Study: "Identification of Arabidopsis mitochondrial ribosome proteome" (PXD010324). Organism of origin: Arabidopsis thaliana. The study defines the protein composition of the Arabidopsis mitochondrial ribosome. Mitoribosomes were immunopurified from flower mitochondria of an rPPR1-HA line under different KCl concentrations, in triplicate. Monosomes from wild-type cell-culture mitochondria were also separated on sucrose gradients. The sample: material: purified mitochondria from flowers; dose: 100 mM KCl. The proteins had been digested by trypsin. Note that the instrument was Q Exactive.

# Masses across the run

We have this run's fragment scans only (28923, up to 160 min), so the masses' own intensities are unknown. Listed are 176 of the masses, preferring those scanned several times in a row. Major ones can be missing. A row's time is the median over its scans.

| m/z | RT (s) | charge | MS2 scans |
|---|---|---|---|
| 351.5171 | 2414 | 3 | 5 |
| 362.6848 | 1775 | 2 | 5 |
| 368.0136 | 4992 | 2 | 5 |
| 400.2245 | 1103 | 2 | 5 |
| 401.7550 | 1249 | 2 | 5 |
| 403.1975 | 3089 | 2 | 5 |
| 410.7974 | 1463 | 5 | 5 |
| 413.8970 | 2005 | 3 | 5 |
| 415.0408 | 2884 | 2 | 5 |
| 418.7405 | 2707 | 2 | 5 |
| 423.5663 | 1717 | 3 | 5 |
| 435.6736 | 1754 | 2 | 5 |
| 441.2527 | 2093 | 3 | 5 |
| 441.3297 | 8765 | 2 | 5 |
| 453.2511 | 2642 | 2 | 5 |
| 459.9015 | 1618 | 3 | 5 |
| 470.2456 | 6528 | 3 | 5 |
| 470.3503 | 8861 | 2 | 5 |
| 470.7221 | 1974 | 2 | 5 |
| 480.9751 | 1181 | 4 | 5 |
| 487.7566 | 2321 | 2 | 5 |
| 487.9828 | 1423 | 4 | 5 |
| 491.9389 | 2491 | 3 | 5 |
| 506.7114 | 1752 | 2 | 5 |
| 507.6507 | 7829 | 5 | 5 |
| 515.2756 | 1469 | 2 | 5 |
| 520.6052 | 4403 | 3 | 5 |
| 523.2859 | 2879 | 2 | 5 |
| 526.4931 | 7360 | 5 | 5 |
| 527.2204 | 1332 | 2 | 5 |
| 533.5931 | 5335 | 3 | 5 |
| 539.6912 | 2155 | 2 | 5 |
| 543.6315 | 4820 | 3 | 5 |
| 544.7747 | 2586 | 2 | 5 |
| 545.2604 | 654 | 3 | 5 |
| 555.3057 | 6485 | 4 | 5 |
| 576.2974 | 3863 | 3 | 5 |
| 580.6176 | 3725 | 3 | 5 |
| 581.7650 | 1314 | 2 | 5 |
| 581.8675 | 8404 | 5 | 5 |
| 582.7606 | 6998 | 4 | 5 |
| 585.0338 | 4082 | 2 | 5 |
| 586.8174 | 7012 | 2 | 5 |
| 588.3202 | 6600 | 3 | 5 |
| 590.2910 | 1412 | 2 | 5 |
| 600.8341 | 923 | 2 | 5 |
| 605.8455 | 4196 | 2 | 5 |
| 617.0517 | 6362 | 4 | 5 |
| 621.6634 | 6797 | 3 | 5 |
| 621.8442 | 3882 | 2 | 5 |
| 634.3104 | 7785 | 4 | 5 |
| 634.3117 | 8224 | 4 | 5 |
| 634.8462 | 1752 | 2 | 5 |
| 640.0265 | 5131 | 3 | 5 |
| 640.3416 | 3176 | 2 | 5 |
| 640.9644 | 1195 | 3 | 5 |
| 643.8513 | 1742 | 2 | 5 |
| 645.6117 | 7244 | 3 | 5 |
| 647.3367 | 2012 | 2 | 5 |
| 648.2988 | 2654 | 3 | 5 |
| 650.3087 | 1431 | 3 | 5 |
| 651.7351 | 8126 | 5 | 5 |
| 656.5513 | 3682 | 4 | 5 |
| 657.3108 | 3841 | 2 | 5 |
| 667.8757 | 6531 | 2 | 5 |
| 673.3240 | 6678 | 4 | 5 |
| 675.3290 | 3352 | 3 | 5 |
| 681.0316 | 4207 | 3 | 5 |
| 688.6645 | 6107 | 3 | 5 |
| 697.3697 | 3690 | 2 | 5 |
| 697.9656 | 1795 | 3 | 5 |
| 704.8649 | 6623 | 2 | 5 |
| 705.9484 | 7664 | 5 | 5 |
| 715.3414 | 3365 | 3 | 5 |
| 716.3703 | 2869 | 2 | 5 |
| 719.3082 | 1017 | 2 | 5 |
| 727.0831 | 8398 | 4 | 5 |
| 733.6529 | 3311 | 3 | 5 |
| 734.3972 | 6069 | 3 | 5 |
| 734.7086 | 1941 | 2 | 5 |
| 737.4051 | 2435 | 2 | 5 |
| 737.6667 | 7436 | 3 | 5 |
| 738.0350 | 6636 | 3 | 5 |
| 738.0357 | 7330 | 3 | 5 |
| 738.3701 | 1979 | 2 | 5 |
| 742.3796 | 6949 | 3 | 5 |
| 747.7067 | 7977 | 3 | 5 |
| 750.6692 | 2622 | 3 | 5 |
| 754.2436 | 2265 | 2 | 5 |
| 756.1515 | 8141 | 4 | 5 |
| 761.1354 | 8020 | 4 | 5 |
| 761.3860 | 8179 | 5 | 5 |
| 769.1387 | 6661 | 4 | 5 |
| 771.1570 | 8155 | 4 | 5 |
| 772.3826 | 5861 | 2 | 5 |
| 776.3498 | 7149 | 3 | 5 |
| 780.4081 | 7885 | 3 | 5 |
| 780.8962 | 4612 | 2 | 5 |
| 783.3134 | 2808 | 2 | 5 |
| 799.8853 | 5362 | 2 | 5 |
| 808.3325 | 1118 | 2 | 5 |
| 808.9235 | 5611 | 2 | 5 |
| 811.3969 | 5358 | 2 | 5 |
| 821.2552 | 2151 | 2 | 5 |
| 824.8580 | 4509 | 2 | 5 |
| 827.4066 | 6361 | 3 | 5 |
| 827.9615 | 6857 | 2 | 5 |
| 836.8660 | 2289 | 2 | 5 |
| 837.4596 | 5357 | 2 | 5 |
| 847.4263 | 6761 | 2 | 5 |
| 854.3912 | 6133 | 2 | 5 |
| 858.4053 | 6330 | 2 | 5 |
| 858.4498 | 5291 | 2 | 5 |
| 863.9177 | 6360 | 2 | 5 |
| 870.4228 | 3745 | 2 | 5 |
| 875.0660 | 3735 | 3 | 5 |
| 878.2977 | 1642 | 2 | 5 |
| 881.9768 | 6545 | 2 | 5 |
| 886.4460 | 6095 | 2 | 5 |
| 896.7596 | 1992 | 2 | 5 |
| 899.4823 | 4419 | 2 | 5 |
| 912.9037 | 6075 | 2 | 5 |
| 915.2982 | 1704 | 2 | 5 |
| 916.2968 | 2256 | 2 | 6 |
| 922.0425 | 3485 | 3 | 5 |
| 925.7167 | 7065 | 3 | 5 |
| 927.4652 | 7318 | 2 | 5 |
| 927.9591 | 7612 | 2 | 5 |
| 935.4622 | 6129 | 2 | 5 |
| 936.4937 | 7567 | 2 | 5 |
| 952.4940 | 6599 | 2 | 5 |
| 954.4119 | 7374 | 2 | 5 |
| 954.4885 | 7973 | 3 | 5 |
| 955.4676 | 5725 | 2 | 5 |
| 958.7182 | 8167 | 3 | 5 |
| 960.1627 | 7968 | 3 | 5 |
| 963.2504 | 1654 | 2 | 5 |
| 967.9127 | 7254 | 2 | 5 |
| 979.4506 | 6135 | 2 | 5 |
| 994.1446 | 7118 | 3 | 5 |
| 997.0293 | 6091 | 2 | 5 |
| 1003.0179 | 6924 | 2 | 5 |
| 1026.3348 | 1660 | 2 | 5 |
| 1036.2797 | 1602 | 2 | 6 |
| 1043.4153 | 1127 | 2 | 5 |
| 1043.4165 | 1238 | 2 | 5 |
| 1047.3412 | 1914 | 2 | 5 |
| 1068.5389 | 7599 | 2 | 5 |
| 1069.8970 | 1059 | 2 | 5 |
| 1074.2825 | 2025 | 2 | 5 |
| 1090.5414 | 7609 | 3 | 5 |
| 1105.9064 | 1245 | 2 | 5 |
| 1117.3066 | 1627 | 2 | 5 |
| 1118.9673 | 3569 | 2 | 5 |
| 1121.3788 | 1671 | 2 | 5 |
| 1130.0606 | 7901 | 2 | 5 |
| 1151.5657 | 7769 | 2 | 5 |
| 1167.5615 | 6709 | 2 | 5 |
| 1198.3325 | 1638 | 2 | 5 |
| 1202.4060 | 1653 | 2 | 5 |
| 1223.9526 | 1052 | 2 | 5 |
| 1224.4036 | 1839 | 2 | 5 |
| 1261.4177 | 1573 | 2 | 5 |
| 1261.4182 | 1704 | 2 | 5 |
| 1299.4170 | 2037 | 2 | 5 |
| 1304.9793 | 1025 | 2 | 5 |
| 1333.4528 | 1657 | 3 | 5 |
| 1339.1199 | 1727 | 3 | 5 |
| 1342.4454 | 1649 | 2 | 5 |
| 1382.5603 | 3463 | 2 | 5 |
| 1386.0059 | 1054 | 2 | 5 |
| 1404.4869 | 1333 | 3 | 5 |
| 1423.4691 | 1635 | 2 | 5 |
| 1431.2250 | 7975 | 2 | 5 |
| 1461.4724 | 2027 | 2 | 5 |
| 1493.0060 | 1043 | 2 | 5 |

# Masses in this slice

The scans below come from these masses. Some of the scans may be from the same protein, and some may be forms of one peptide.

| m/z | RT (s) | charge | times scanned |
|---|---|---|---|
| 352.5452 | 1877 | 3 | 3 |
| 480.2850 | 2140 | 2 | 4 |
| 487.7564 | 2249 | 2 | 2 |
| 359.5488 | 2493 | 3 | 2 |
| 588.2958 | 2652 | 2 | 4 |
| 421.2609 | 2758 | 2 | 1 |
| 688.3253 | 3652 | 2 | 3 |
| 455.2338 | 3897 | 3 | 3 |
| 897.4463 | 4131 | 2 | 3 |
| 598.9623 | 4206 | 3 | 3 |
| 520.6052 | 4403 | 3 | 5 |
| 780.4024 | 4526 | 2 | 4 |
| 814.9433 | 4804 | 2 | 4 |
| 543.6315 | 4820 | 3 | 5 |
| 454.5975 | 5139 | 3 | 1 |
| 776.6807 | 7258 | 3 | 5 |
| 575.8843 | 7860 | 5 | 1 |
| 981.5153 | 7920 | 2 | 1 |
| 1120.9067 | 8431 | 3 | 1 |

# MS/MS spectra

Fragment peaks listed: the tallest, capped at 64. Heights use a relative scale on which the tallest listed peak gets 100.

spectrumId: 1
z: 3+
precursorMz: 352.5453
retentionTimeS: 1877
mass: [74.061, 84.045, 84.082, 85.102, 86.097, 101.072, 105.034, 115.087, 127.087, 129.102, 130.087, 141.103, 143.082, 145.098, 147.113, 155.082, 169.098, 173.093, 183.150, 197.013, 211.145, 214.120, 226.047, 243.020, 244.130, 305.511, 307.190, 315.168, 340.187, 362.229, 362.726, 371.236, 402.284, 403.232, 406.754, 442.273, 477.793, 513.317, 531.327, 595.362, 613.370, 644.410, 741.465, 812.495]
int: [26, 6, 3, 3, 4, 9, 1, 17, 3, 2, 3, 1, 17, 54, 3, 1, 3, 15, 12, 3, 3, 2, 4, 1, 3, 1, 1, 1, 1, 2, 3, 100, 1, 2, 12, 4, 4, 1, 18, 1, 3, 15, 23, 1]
Sequences that fit:
#1 TAAAPIERVK, 99%
Interpreted peaks: y1^2 (74.061), imm E-H2O (84.045), imm K-NH3 (84.082), imm L/I (86.097), internal-AA-CO (115.087), y1-H2O (129.102), y1-NH3 (130.087), internal-AP-CO (141.103), internal-AA (143.082), a2 (145.098), y1 (147.113), b2-H2O (155.082), internal-AP (169.098), b2 (173.093), internal-PI-CO (183.150), internal-PI (211.145), internal-AAA (214.120), b3 (244.130), b4 (315.168), internal-PIE (340.187), y6-H2O^2 (362.229), y6-NH3^2 (362.726), y6^2 (371.236), y3 (402.284), y7^2 (406.754), y8^2 (442.273), y9^2 (477.793), y4-H2O (513.317), y4 (531.327), internal-PIERV (595.362), y5 (644.410), y6 (741.465), y7 (812.495)

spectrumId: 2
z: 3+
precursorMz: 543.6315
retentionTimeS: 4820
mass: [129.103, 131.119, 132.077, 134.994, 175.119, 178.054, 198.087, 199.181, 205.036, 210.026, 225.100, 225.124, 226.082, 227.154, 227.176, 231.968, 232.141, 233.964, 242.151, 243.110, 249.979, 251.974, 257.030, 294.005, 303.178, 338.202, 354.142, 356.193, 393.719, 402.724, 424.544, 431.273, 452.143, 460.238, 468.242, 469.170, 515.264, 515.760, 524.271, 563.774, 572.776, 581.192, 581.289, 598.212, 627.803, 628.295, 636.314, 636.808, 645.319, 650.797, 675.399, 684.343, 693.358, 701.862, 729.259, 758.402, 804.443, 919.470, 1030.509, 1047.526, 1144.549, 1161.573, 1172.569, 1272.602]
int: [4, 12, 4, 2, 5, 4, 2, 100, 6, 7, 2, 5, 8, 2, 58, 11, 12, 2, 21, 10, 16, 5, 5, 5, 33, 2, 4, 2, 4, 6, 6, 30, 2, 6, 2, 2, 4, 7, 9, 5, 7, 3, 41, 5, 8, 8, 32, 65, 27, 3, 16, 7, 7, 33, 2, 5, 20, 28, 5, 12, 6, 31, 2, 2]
Sequences that fit:
#1 LLIQNQDEMIKAGR, 70%
#2 LLIQNQDEMLKAGR, 30%
Interpreted peaks for the first candidate: y1 (175.119), a2 (199.181), b2 (227.176), y2 (232.141), internal-IQ (242.151), internal-QN (243.110), y3 (303.178), y6^2 (338.202), internal-IQN (356.193), y7-H2O^2 (393.719), y7^2 (402.724), y4 (431.273), y8^2 (460.238), y12^3 (468.242), y9-H2O^2 (515.264), y9^2 (524.271), y10-NH3^2 (572.776), y10^2 (581.289), y11-H2O^2 (636.314), y11-NH3^2 (636.808), y11^2 (645.319), y6 (675.399), y12^2 (701.862), y13^2 (758.402), y7 (804.443), y8 (919.470), y9-NH3 (1030.509), y9 (1047.526), y10-NH3 (1144.549), y10 (1161.573), y11-NH3 (1272.602)

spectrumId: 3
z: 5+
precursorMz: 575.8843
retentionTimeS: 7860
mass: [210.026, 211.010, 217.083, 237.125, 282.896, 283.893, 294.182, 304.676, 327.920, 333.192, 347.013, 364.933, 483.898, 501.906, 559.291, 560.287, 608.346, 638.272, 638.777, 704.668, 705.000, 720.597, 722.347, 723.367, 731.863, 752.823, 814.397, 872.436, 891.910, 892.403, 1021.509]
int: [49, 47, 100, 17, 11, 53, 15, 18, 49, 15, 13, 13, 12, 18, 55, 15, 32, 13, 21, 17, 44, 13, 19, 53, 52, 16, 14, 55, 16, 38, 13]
Sequences that fit:
#1 VVGGANHSHATKDLHDAIASGNYPEWK with an M+1 precursor, 50%
#2 something else, 50%
Interpreted peaks: y2 (333.192), y4 (559.291), b8 (722.347)

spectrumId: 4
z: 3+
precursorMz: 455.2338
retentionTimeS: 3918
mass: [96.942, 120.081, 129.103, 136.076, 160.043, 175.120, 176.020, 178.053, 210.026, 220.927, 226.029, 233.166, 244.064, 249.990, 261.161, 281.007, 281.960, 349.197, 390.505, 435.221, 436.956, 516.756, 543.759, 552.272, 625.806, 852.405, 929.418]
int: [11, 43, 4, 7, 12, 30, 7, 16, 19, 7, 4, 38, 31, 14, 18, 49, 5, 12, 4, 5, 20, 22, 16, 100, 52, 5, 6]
Sequences that fit:
#1 IFAYGDTQRHR, 98%
Interpreted peaks: imm F (120.081), imm Y (136.076), y1 (175.120), a2 (233.166), b2 (261.161), y5^2 (349.197), y7^2 (435.221), y8^2 (516.756), y9-NH3^2 (543.759), y10^2 (625.806), y7-NH3 (852.405)

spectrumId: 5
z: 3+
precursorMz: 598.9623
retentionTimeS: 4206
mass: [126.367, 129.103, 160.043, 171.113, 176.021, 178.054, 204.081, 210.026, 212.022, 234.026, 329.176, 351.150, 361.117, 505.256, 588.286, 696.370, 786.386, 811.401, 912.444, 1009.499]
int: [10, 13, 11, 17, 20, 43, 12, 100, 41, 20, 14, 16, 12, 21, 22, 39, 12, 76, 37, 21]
Sequences that fit:
#1 C(+57.02)AEKVPTPTN(+0.98)SYTGIR, 90%
Interpreted peaks: internal-GI (171.113), a2 (204.081), b3 (361.117), y9^2 (505.256), b5 (588.286), y6 (696.370), b7 (786.386), y7 (811.401), y8 (912.444), y9 (1009.499)

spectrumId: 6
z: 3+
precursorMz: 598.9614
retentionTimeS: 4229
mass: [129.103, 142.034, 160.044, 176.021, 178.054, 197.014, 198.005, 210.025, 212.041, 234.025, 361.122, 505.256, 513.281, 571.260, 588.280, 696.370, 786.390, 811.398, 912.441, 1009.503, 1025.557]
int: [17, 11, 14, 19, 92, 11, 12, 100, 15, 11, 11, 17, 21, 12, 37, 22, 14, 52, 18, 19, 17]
Same precursor as scan 5 and at about the same time. Recurring here: that scan's b3, b5, b7, y6, y7, y8, y9 and y9^2.
Sequences that fit:
#1 C(+57.02)AEKVPTPTN(+0.98)SYTGIR, 90%
Interpreted peaks: b3 (361.122), y9^2 (505.256), b5-NH3 (571.260), b5 (588.280), y6 (696.370), b7 (786.390), y7 (811.398), y8 (912.441), y9 (1009.503)

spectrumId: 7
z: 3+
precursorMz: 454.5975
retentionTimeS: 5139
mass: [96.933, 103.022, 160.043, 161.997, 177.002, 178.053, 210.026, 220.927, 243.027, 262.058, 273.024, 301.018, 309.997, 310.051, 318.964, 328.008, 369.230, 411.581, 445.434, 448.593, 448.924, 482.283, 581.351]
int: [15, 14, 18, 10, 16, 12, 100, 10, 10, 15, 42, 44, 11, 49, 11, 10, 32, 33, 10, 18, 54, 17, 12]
Sequences that fit:
#1 ERIPERVVHAR, 90%
Interpreted peaks: y6^2 (369.230), y10^3 (411.581), p-H2O^3 (448.593), p-NH3^3 (448.924), y4 (482.283), y5 (581.351)

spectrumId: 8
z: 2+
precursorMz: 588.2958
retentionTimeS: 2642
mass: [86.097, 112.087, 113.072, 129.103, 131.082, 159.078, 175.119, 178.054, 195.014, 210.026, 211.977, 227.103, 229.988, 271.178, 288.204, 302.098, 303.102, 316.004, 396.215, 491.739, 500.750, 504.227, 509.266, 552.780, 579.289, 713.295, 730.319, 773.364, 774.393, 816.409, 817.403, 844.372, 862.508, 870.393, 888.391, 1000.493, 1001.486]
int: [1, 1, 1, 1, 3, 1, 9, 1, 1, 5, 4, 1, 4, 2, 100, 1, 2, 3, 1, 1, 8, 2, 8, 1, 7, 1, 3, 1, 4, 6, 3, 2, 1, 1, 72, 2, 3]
Sequences that fit:
#1 ASPETMRDIR, 99%
Interpreted peaks: imm L/I (86.097), imm R-NH3 (112.087), a2 (131.082), b2 (159.078), y1 (175.119), internal-PE (227.103), y2-NH3 (271.178), y2 (288.204), y6^2 (396.215), y8-NH3^2 (500.750), internal-TMRD (504.227), y8^2 (509.266), y9^2 (552.780), p-H2O^2 (579.289), internal-PETMRD (730.319), b7 (773.364), y6-NH3 (774.393), b8 (888.391), y8-NH3 (1000.493)

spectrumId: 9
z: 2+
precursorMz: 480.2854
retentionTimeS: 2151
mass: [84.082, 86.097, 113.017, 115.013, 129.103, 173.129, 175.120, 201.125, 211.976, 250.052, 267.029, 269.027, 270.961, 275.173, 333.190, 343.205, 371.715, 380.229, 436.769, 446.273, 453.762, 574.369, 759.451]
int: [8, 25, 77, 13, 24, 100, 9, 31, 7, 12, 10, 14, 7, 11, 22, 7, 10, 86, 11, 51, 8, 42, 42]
Sequences that fit:
#1 SLGQKLASR, 99%
Interpreted peaks: imm K-NH3 (84.082), imm L/I (86.097), a2 (173.129), y1 (175.120), b2 (201.125), y3 (333.190), y6-NH3^2 (343.205), y7-NH3^2 (371.715), y7^2 (380.229), y8^2 (436.769), y4 (446.273), y5 (574.369), y7 (759.451)

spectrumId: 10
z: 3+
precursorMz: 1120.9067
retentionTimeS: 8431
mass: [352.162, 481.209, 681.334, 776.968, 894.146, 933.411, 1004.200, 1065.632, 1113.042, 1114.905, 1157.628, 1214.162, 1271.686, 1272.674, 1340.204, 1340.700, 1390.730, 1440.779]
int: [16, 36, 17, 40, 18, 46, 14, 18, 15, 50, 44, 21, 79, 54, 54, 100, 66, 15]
Sequences that fit:
#1 GFFEVTHDISNLTC(+57.02)ADFLRAPGVQTPVIVR with an M+1 precursor, 85%
#2 something else, 15%
Interpreted peaks: b3 (352.162), b4 (481.209), b6 (681.334), y14^2 (776.968), b8 (933.411), y10 (1065.632), p-NH3^3 (1114.905), y21^2 (1157.628), y22^2 (1214.162), y23^2 (1271.686), y24^2 (1340.204), y24^2 isotope (1340.700), y25^2 (1390.730)

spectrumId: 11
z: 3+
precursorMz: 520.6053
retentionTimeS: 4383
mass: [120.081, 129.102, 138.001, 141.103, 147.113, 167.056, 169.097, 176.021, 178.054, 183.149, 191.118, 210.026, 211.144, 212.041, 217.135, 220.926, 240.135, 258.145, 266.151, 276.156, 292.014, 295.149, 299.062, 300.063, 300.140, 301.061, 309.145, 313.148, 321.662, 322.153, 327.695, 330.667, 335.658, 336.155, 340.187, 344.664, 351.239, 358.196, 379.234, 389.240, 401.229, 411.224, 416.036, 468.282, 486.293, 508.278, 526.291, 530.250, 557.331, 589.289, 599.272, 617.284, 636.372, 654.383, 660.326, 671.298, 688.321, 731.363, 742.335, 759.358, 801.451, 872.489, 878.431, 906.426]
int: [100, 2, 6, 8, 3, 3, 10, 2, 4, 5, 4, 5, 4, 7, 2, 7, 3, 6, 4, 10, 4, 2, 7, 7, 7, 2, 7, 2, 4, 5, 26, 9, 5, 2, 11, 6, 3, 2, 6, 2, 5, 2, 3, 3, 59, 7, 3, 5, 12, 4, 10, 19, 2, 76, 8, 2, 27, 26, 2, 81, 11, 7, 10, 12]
Sequences that fit:
#1 C(+57.02)RVNSAAFPAPIEK, 99%
Interpreted peaks: imm F (120.081), y1-H2O (129.102), internal-PA-CO (141.103), y1 (147.113), internal-PA (169.097), internal-PI-CO (183.149), internal-PI (211.144), y2-H2O (258.145), internal-PAP (266.151), y2 (276.156), b5-H2O^2 (300.140), b5^2 (309.145), y6^2 (327.695), b6-H2O^2 (335.658), b6-NH3^2 (336.155), internal-PIE (340.187), b6^2 (344.664), internal-PAPI (379.234), y3 (389.240), y7^2 (401.229), internal-APIE (411.224), y4-H2O (468.282), y4 (486.293), internal-PAPIE (508.278), b4 (530.250), y5 (557.331), a5 (589.289), b5-H2O (599.272), b5 (617.284), y6-H2O (636.372), y6 (654.383), a6 (660.326), b6-NH3 (671.298), b6 (688.321), a7 (731.363), b7-NH3 (742.335), b7 (759.358), y7 (801.451), y8 (872.489), a8 (878.431), b8 (906.426)

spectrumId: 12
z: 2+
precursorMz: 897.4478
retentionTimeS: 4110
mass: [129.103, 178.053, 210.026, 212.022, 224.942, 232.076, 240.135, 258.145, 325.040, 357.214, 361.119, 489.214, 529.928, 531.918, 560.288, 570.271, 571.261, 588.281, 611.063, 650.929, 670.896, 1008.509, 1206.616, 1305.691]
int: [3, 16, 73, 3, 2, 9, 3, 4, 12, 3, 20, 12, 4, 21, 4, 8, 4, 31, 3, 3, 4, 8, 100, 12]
Relative to scan 6, this peptide measures about 0.98 Da lighter. The peaks in common include scan 6's b3 and b5. Shifted by that mass: that scan's y9 to 1008.509.
Sequences that fit:
#1 C(+57.02)AEKVPTPTNSYTGIR, 90%
Interpreted peaks: b2 (232.076), internal-EK-H2O (240.135), internal-EK (258.145), internal-EKV (357.214), b3 (361.119), b4 (489.214), a5 (560.288), b5-H2O (570.271), b5-NH3 (571.261), b5 (588.281), y9 (1008.509), y11 (1206.616), y12 (1305.691)

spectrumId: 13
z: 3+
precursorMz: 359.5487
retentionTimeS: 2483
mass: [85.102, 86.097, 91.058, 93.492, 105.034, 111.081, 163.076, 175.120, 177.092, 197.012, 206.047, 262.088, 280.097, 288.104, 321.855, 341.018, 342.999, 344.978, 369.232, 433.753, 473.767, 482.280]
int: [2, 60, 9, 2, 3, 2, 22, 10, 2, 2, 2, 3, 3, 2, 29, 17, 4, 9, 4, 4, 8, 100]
Sequences that fit:
#1 IPERVVHAR, 90%
Interpreted peaks: imm L/I (86.097), y1 (175.120), y8^3 (321.855), y6^2 (369.232), y7^2 (433.753), y8-NH3^2 (473.767), y4 (482.280)

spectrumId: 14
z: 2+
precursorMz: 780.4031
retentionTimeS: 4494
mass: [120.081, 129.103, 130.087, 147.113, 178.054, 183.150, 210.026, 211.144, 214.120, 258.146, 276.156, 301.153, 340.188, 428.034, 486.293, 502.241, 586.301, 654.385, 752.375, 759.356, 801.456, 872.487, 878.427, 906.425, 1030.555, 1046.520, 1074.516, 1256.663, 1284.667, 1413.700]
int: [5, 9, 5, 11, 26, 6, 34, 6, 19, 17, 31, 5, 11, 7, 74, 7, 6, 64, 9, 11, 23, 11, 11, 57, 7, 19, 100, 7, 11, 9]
The same neutral mass as scan 11, in a different charge state, but 2 min later. Recurring here: that scan's b7, b8, y1, y2, y4, y6, y7 and y8.
Sequences that fit:
#1 C(+57.02)RVNSAAFPAPIEK, 99%
Interpreted peaks: imm F (120.081), y1-H2O (129.103), y1-NH3 (130.087), y1 (147.113), internal-PI-CO (183.150), internal-PI (211.144), internal-VN (214.120), y2-H2O (258.146), y2 (276.156), internal-VNS (301.153), internal-PIE (340.188), y4 (486.293), b9^2 (502.241), y6 (654.385), b7 (759.356), y7 (801.456), y8 (872.487), a8 (878.427), b8 (906.425), y10 (1030.555), a10 (1046.520), b10 (1074.516), a12 (1256.663), b12 (1284.667), b13 (1413.700)

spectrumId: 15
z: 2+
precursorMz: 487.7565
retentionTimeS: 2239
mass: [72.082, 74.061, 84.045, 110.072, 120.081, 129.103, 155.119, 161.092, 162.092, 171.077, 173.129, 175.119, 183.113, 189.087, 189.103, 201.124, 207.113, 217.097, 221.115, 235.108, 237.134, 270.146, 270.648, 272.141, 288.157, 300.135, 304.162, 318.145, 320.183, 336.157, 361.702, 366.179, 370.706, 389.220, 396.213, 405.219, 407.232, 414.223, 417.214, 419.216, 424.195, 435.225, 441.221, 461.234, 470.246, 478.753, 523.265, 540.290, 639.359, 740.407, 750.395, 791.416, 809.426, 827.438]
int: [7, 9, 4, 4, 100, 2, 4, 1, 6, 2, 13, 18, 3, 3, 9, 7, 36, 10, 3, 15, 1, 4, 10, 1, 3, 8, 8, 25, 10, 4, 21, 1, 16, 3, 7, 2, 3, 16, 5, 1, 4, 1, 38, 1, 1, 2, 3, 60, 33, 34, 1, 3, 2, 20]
Sequences that fit:
#1 FSTVVHER, 99%
Interpreted peaks: imm V (72.082), imm T (74.061), imm E-H2O (84.045), imm H (110.072), imm F (120.081), internal-ST-CO (161.092), internal-ST-H2O (171.077), internal-TV-CO (173.129), y1 (175.119), internal-TV-H2O (183.113), internal-ST (189.087), internal-TV (201.124), a2 (207.113), b2-H2O (217.097), b2 (235.108), internal-VH (237.134), internal-STV-H2O (270.146), y4^2 (270.648), internal-STV (288.157), y2 (304.162), b3-H2O (318.145), y5^2 (320.183), b3 (336.157), y6-H2O^2 (361.702), internal-VHE (366.179), y6^2 (370.706), y7-H2O^2 (405.219), a4 (407.232), y7^2 (414.223), b4-H2O (417.214), y3-NH3 (424.195), b4 (435.225), y3 (441.221), p-H2O^2 (478.753), y4-NH3 (523.265), y4 (540.290), y5 (639.359), y6 (740.407), y7-H2O (809.426), y7 (827.438)

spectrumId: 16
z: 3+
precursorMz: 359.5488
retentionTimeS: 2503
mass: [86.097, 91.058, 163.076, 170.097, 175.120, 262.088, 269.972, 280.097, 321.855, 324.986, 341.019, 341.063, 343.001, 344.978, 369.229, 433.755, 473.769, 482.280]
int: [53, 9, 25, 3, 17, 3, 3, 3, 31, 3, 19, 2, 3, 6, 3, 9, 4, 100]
The same precursor as scan 13 and at about the same time. Shared peaks include that scan's y1, y4, y6^2, y7^2 and y8^3.
Sequences that fit:
#1 IPERVVHAR, 95%
Interpreted peaks: imm L/I (86.097), y1 (175.120), y8^3 (321.855), y6^2 (369.229), y7^2 (433.755), y8-NH3^2 (473.769), y4 (482.280)

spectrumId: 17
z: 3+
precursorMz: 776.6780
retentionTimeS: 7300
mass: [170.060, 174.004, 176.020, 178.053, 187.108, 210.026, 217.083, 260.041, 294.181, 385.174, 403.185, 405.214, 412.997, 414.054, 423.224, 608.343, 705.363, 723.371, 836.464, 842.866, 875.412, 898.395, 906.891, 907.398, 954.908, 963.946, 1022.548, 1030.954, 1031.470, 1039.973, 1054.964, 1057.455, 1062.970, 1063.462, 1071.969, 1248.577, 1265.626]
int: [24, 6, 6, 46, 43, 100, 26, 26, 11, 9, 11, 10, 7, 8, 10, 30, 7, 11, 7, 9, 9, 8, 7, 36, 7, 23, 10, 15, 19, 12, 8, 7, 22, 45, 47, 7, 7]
Sequences that fit: unknown

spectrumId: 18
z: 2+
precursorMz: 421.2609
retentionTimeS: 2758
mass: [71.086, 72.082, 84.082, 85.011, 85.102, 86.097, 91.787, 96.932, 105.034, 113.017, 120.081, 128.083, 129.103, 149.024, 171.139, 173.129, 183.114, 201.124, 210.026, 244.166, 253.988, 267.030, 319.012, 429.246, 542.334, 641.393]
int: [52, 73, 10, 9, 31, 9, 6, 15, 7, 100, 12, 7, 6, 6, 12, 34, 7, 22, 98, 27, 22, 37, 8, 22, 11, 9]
Sequences that fit:
#1 SLVLGPGAK, 90%
Interpreted peaks: imm V (72.082), imm K-NH3 (84.082), imm L/I (86.097), y1-H2O (129.103), a2 (173.129), b2-H2O (183.114), b2 (201.124), y5 (429.246), y6 (542.334), y7 (641.393)

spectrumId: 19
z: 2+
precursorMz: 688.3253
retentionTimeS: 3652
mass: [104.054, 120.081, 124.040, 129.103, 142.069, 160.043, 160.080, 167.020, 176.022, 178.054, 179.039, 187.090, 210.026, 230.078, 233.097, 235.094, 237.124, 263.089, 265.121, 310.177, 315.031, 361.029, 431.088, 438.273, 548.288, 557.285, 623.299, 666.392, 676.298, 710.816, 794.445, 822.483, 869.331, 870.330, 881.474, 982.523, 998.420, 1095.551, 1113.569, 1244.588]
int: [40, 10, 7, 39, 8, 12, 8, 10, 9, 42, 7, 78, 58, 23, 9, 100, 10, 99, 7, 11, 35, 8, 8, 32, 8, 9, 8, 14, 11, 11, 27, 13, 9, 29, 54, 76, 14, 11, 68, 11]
Sequences that fit:
#1 MMMTSGEAVKYK, 99%
Interpreted peaks: imm M (104.054), y1-H2O (129.103), internal-MT (233.097), a2 (235.094), b2 (263.089), y2 (310.177), y3 (438.273), y10^2 (557.285), y7 (794.445), y8 (881.474), y9 (982.523), y10-H2O (1095.551), y10 (1113.569)

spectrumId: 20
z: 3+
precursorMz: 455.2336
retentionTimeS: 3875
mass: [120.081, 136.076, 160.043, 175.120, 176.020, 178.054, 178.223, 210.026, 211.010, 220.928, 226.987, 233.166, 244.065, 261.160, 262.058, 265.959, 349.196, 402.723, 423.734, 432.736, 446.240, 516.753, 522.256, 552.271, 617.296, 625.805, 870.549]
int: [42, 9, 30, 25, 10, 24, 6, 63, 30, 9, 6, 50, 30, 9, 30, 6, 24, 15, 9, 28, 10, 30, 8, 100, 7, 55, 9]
Same precursor as scan 4. Shared peaks include that scan's b2, y1, y5^2, y8^2 and y10^2.
Sequences that fit:
#1 IFAYGDTQRHR, 98%
Interpreted peaks: imm F (120.081), imm Y (136.076), y1 (175.120), a2 (233.166), b2 (261.160), y5^2 (349.196), y8^2 (516.753), y10-NH3^2 (617.296), y10^2 (625.805)

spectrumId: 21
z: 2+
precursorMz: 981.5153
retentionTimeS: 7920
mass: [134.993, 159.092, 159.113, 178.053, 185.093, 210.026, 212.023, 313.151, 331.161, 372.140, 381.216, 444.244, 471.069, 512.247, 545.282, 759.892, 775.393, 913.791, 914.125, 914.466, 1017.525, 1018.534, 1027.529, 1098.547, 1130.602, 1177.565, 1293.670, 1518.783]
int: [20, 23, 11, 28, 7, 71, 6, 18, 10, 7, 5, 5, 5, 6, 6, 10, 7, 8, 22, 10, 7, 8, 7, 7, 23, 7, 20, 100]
Sequences that fit:
#1 TTQLPQYILESEIEAAR, 90%
Interpreted peaks: b2-H2O (185.093), b3-H2O (313.151), b3 (331.161), b4 (444.244), y13^2 (759.892), y7 (775.393), y9 (1017.525), y9 isotope (1018.534), y10 (1130.602), y11 (1293.670), y13 (1518.783)

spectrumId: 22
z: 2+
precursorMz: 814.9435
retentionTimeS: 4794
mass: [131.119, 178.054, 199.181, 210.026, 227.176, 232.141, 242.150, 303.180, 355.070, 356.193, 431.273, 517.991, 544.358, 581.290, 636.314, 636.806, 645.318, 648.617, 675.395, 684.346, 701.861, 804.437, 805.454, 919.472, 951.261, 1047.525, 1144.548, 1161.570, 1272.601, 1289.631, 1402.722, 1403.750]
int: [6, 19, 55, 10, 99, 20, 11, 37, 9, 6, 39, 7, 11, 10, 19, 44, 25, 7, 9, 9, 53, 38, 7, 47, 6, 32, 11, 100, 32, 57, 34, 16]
Sequences that fit:
#1 LLIQNQDEMIKAGR, 70%
#2 LLIQNQDEMLKAGR, 30%
Interpreted peaks for the first candidate: a2 (199.181), b2 (227.176), y2 (232.141), internal-IQ (242.150), y3 (303.180), internal-IQN (356.193), y4 (431.273), y5 (544.358), y10^2 (581.290), y11-H2O^2 (636.314), y11-NH3^2 (636.806), y11^2 (645.318), y6 (675.395), y12^2 (701.861), y7 (804.437), y8 (919.472), y9 (1047.525), y10-NH3 (1144.548), y10 (1161.570), y11-NH3 (1272.601), y11 (1289.631), y12 (1402.722)

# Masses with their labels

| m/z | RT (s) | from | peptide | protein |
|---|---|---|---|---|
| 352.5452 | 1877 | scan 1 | TAAAPIERVK | AAC1 (or a close relative) |
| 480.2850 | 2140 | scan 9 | SLGQKLASR | CAT3 (or a close relative) |
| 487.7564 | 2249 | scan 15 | FSTVVHER | CAT3 |
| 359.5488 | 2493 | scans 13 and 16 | IPERVVHAR | CAT3 (or a close relative) |
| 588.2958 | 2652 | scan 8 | ASPETMRDIR | CAT3 |
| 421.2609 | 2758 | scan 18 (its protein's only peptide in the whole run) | SLVLGPGAK | TTL2 (A0A178V935) (rests on one peptide) |
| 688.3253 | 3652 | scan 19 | MMMTSGEAVKYK | AAC1 (or a close relative) |
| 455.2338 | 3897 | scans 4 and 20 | IFAYGDTQRHR | CAT3 |
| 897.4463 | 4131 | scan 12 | C(+57.02)AEKVPTPTNSYTGIR | CAT3 |
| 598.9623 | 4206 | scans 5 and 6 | C(+57.02)AEKVPTPTN(+0.98)SYTGIR | CAT3 |
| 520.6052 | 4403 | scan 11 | C(+57.02)RVNSAAFPAPIEK | - |
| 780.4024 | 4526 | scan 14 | C(+57.02)RVNSAAFPAPIEK | - |
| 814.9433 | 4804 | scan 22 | LLIQNQDEMIKAGR (I or L uncertain) | AAC1 (or a close relative) |
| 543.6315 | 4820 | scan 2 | LLIQNQDEMIKAGR (I or L uncertain) | AAC1 (or a close relative) |
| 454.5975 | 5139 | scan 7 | ERIPERVVHAR | CAT3 (or a close relative) |
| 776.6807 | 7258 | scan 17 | unknown | - |
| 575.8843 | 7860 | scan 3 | VVGGANHSHATKDLHDAIASGNYPEWK with an M+1 precursor (uncertain) | CAT3, if the peptide is right |
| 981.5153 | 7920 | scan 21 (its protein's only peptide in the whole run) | TTQLPQYILESEIEAAR | At1g48650 (rests on one peptide) |
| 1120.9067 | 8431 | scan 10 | GFFEVTHDISNLTC(+57.02)ADFLRAPGVQTPVIVR with an M+1 precursor | CAT3 (or a close relative) |

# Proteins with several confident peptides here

- Scans 1, 2, 19 and 22: 3 peptides of ADP,ATP carrier protein 1, mitochondrial (AAC1, P31167). These scans cover residues 96-119 and 314-325 of its 381 residues. Each could also come from a close relative.
- Scans 4, 5, 6, 7, 8, 9, 10, 12, 13, 15, 16 and 20: 8 peptides of Catalase-3 (CAT3, Q42547). These scans cover residues 57-67, 73-120, 345-355, 402-417 and 477-485 of its 492 residues. 4 of the peptides could also come from a close relative. Scan 3 may belong here too.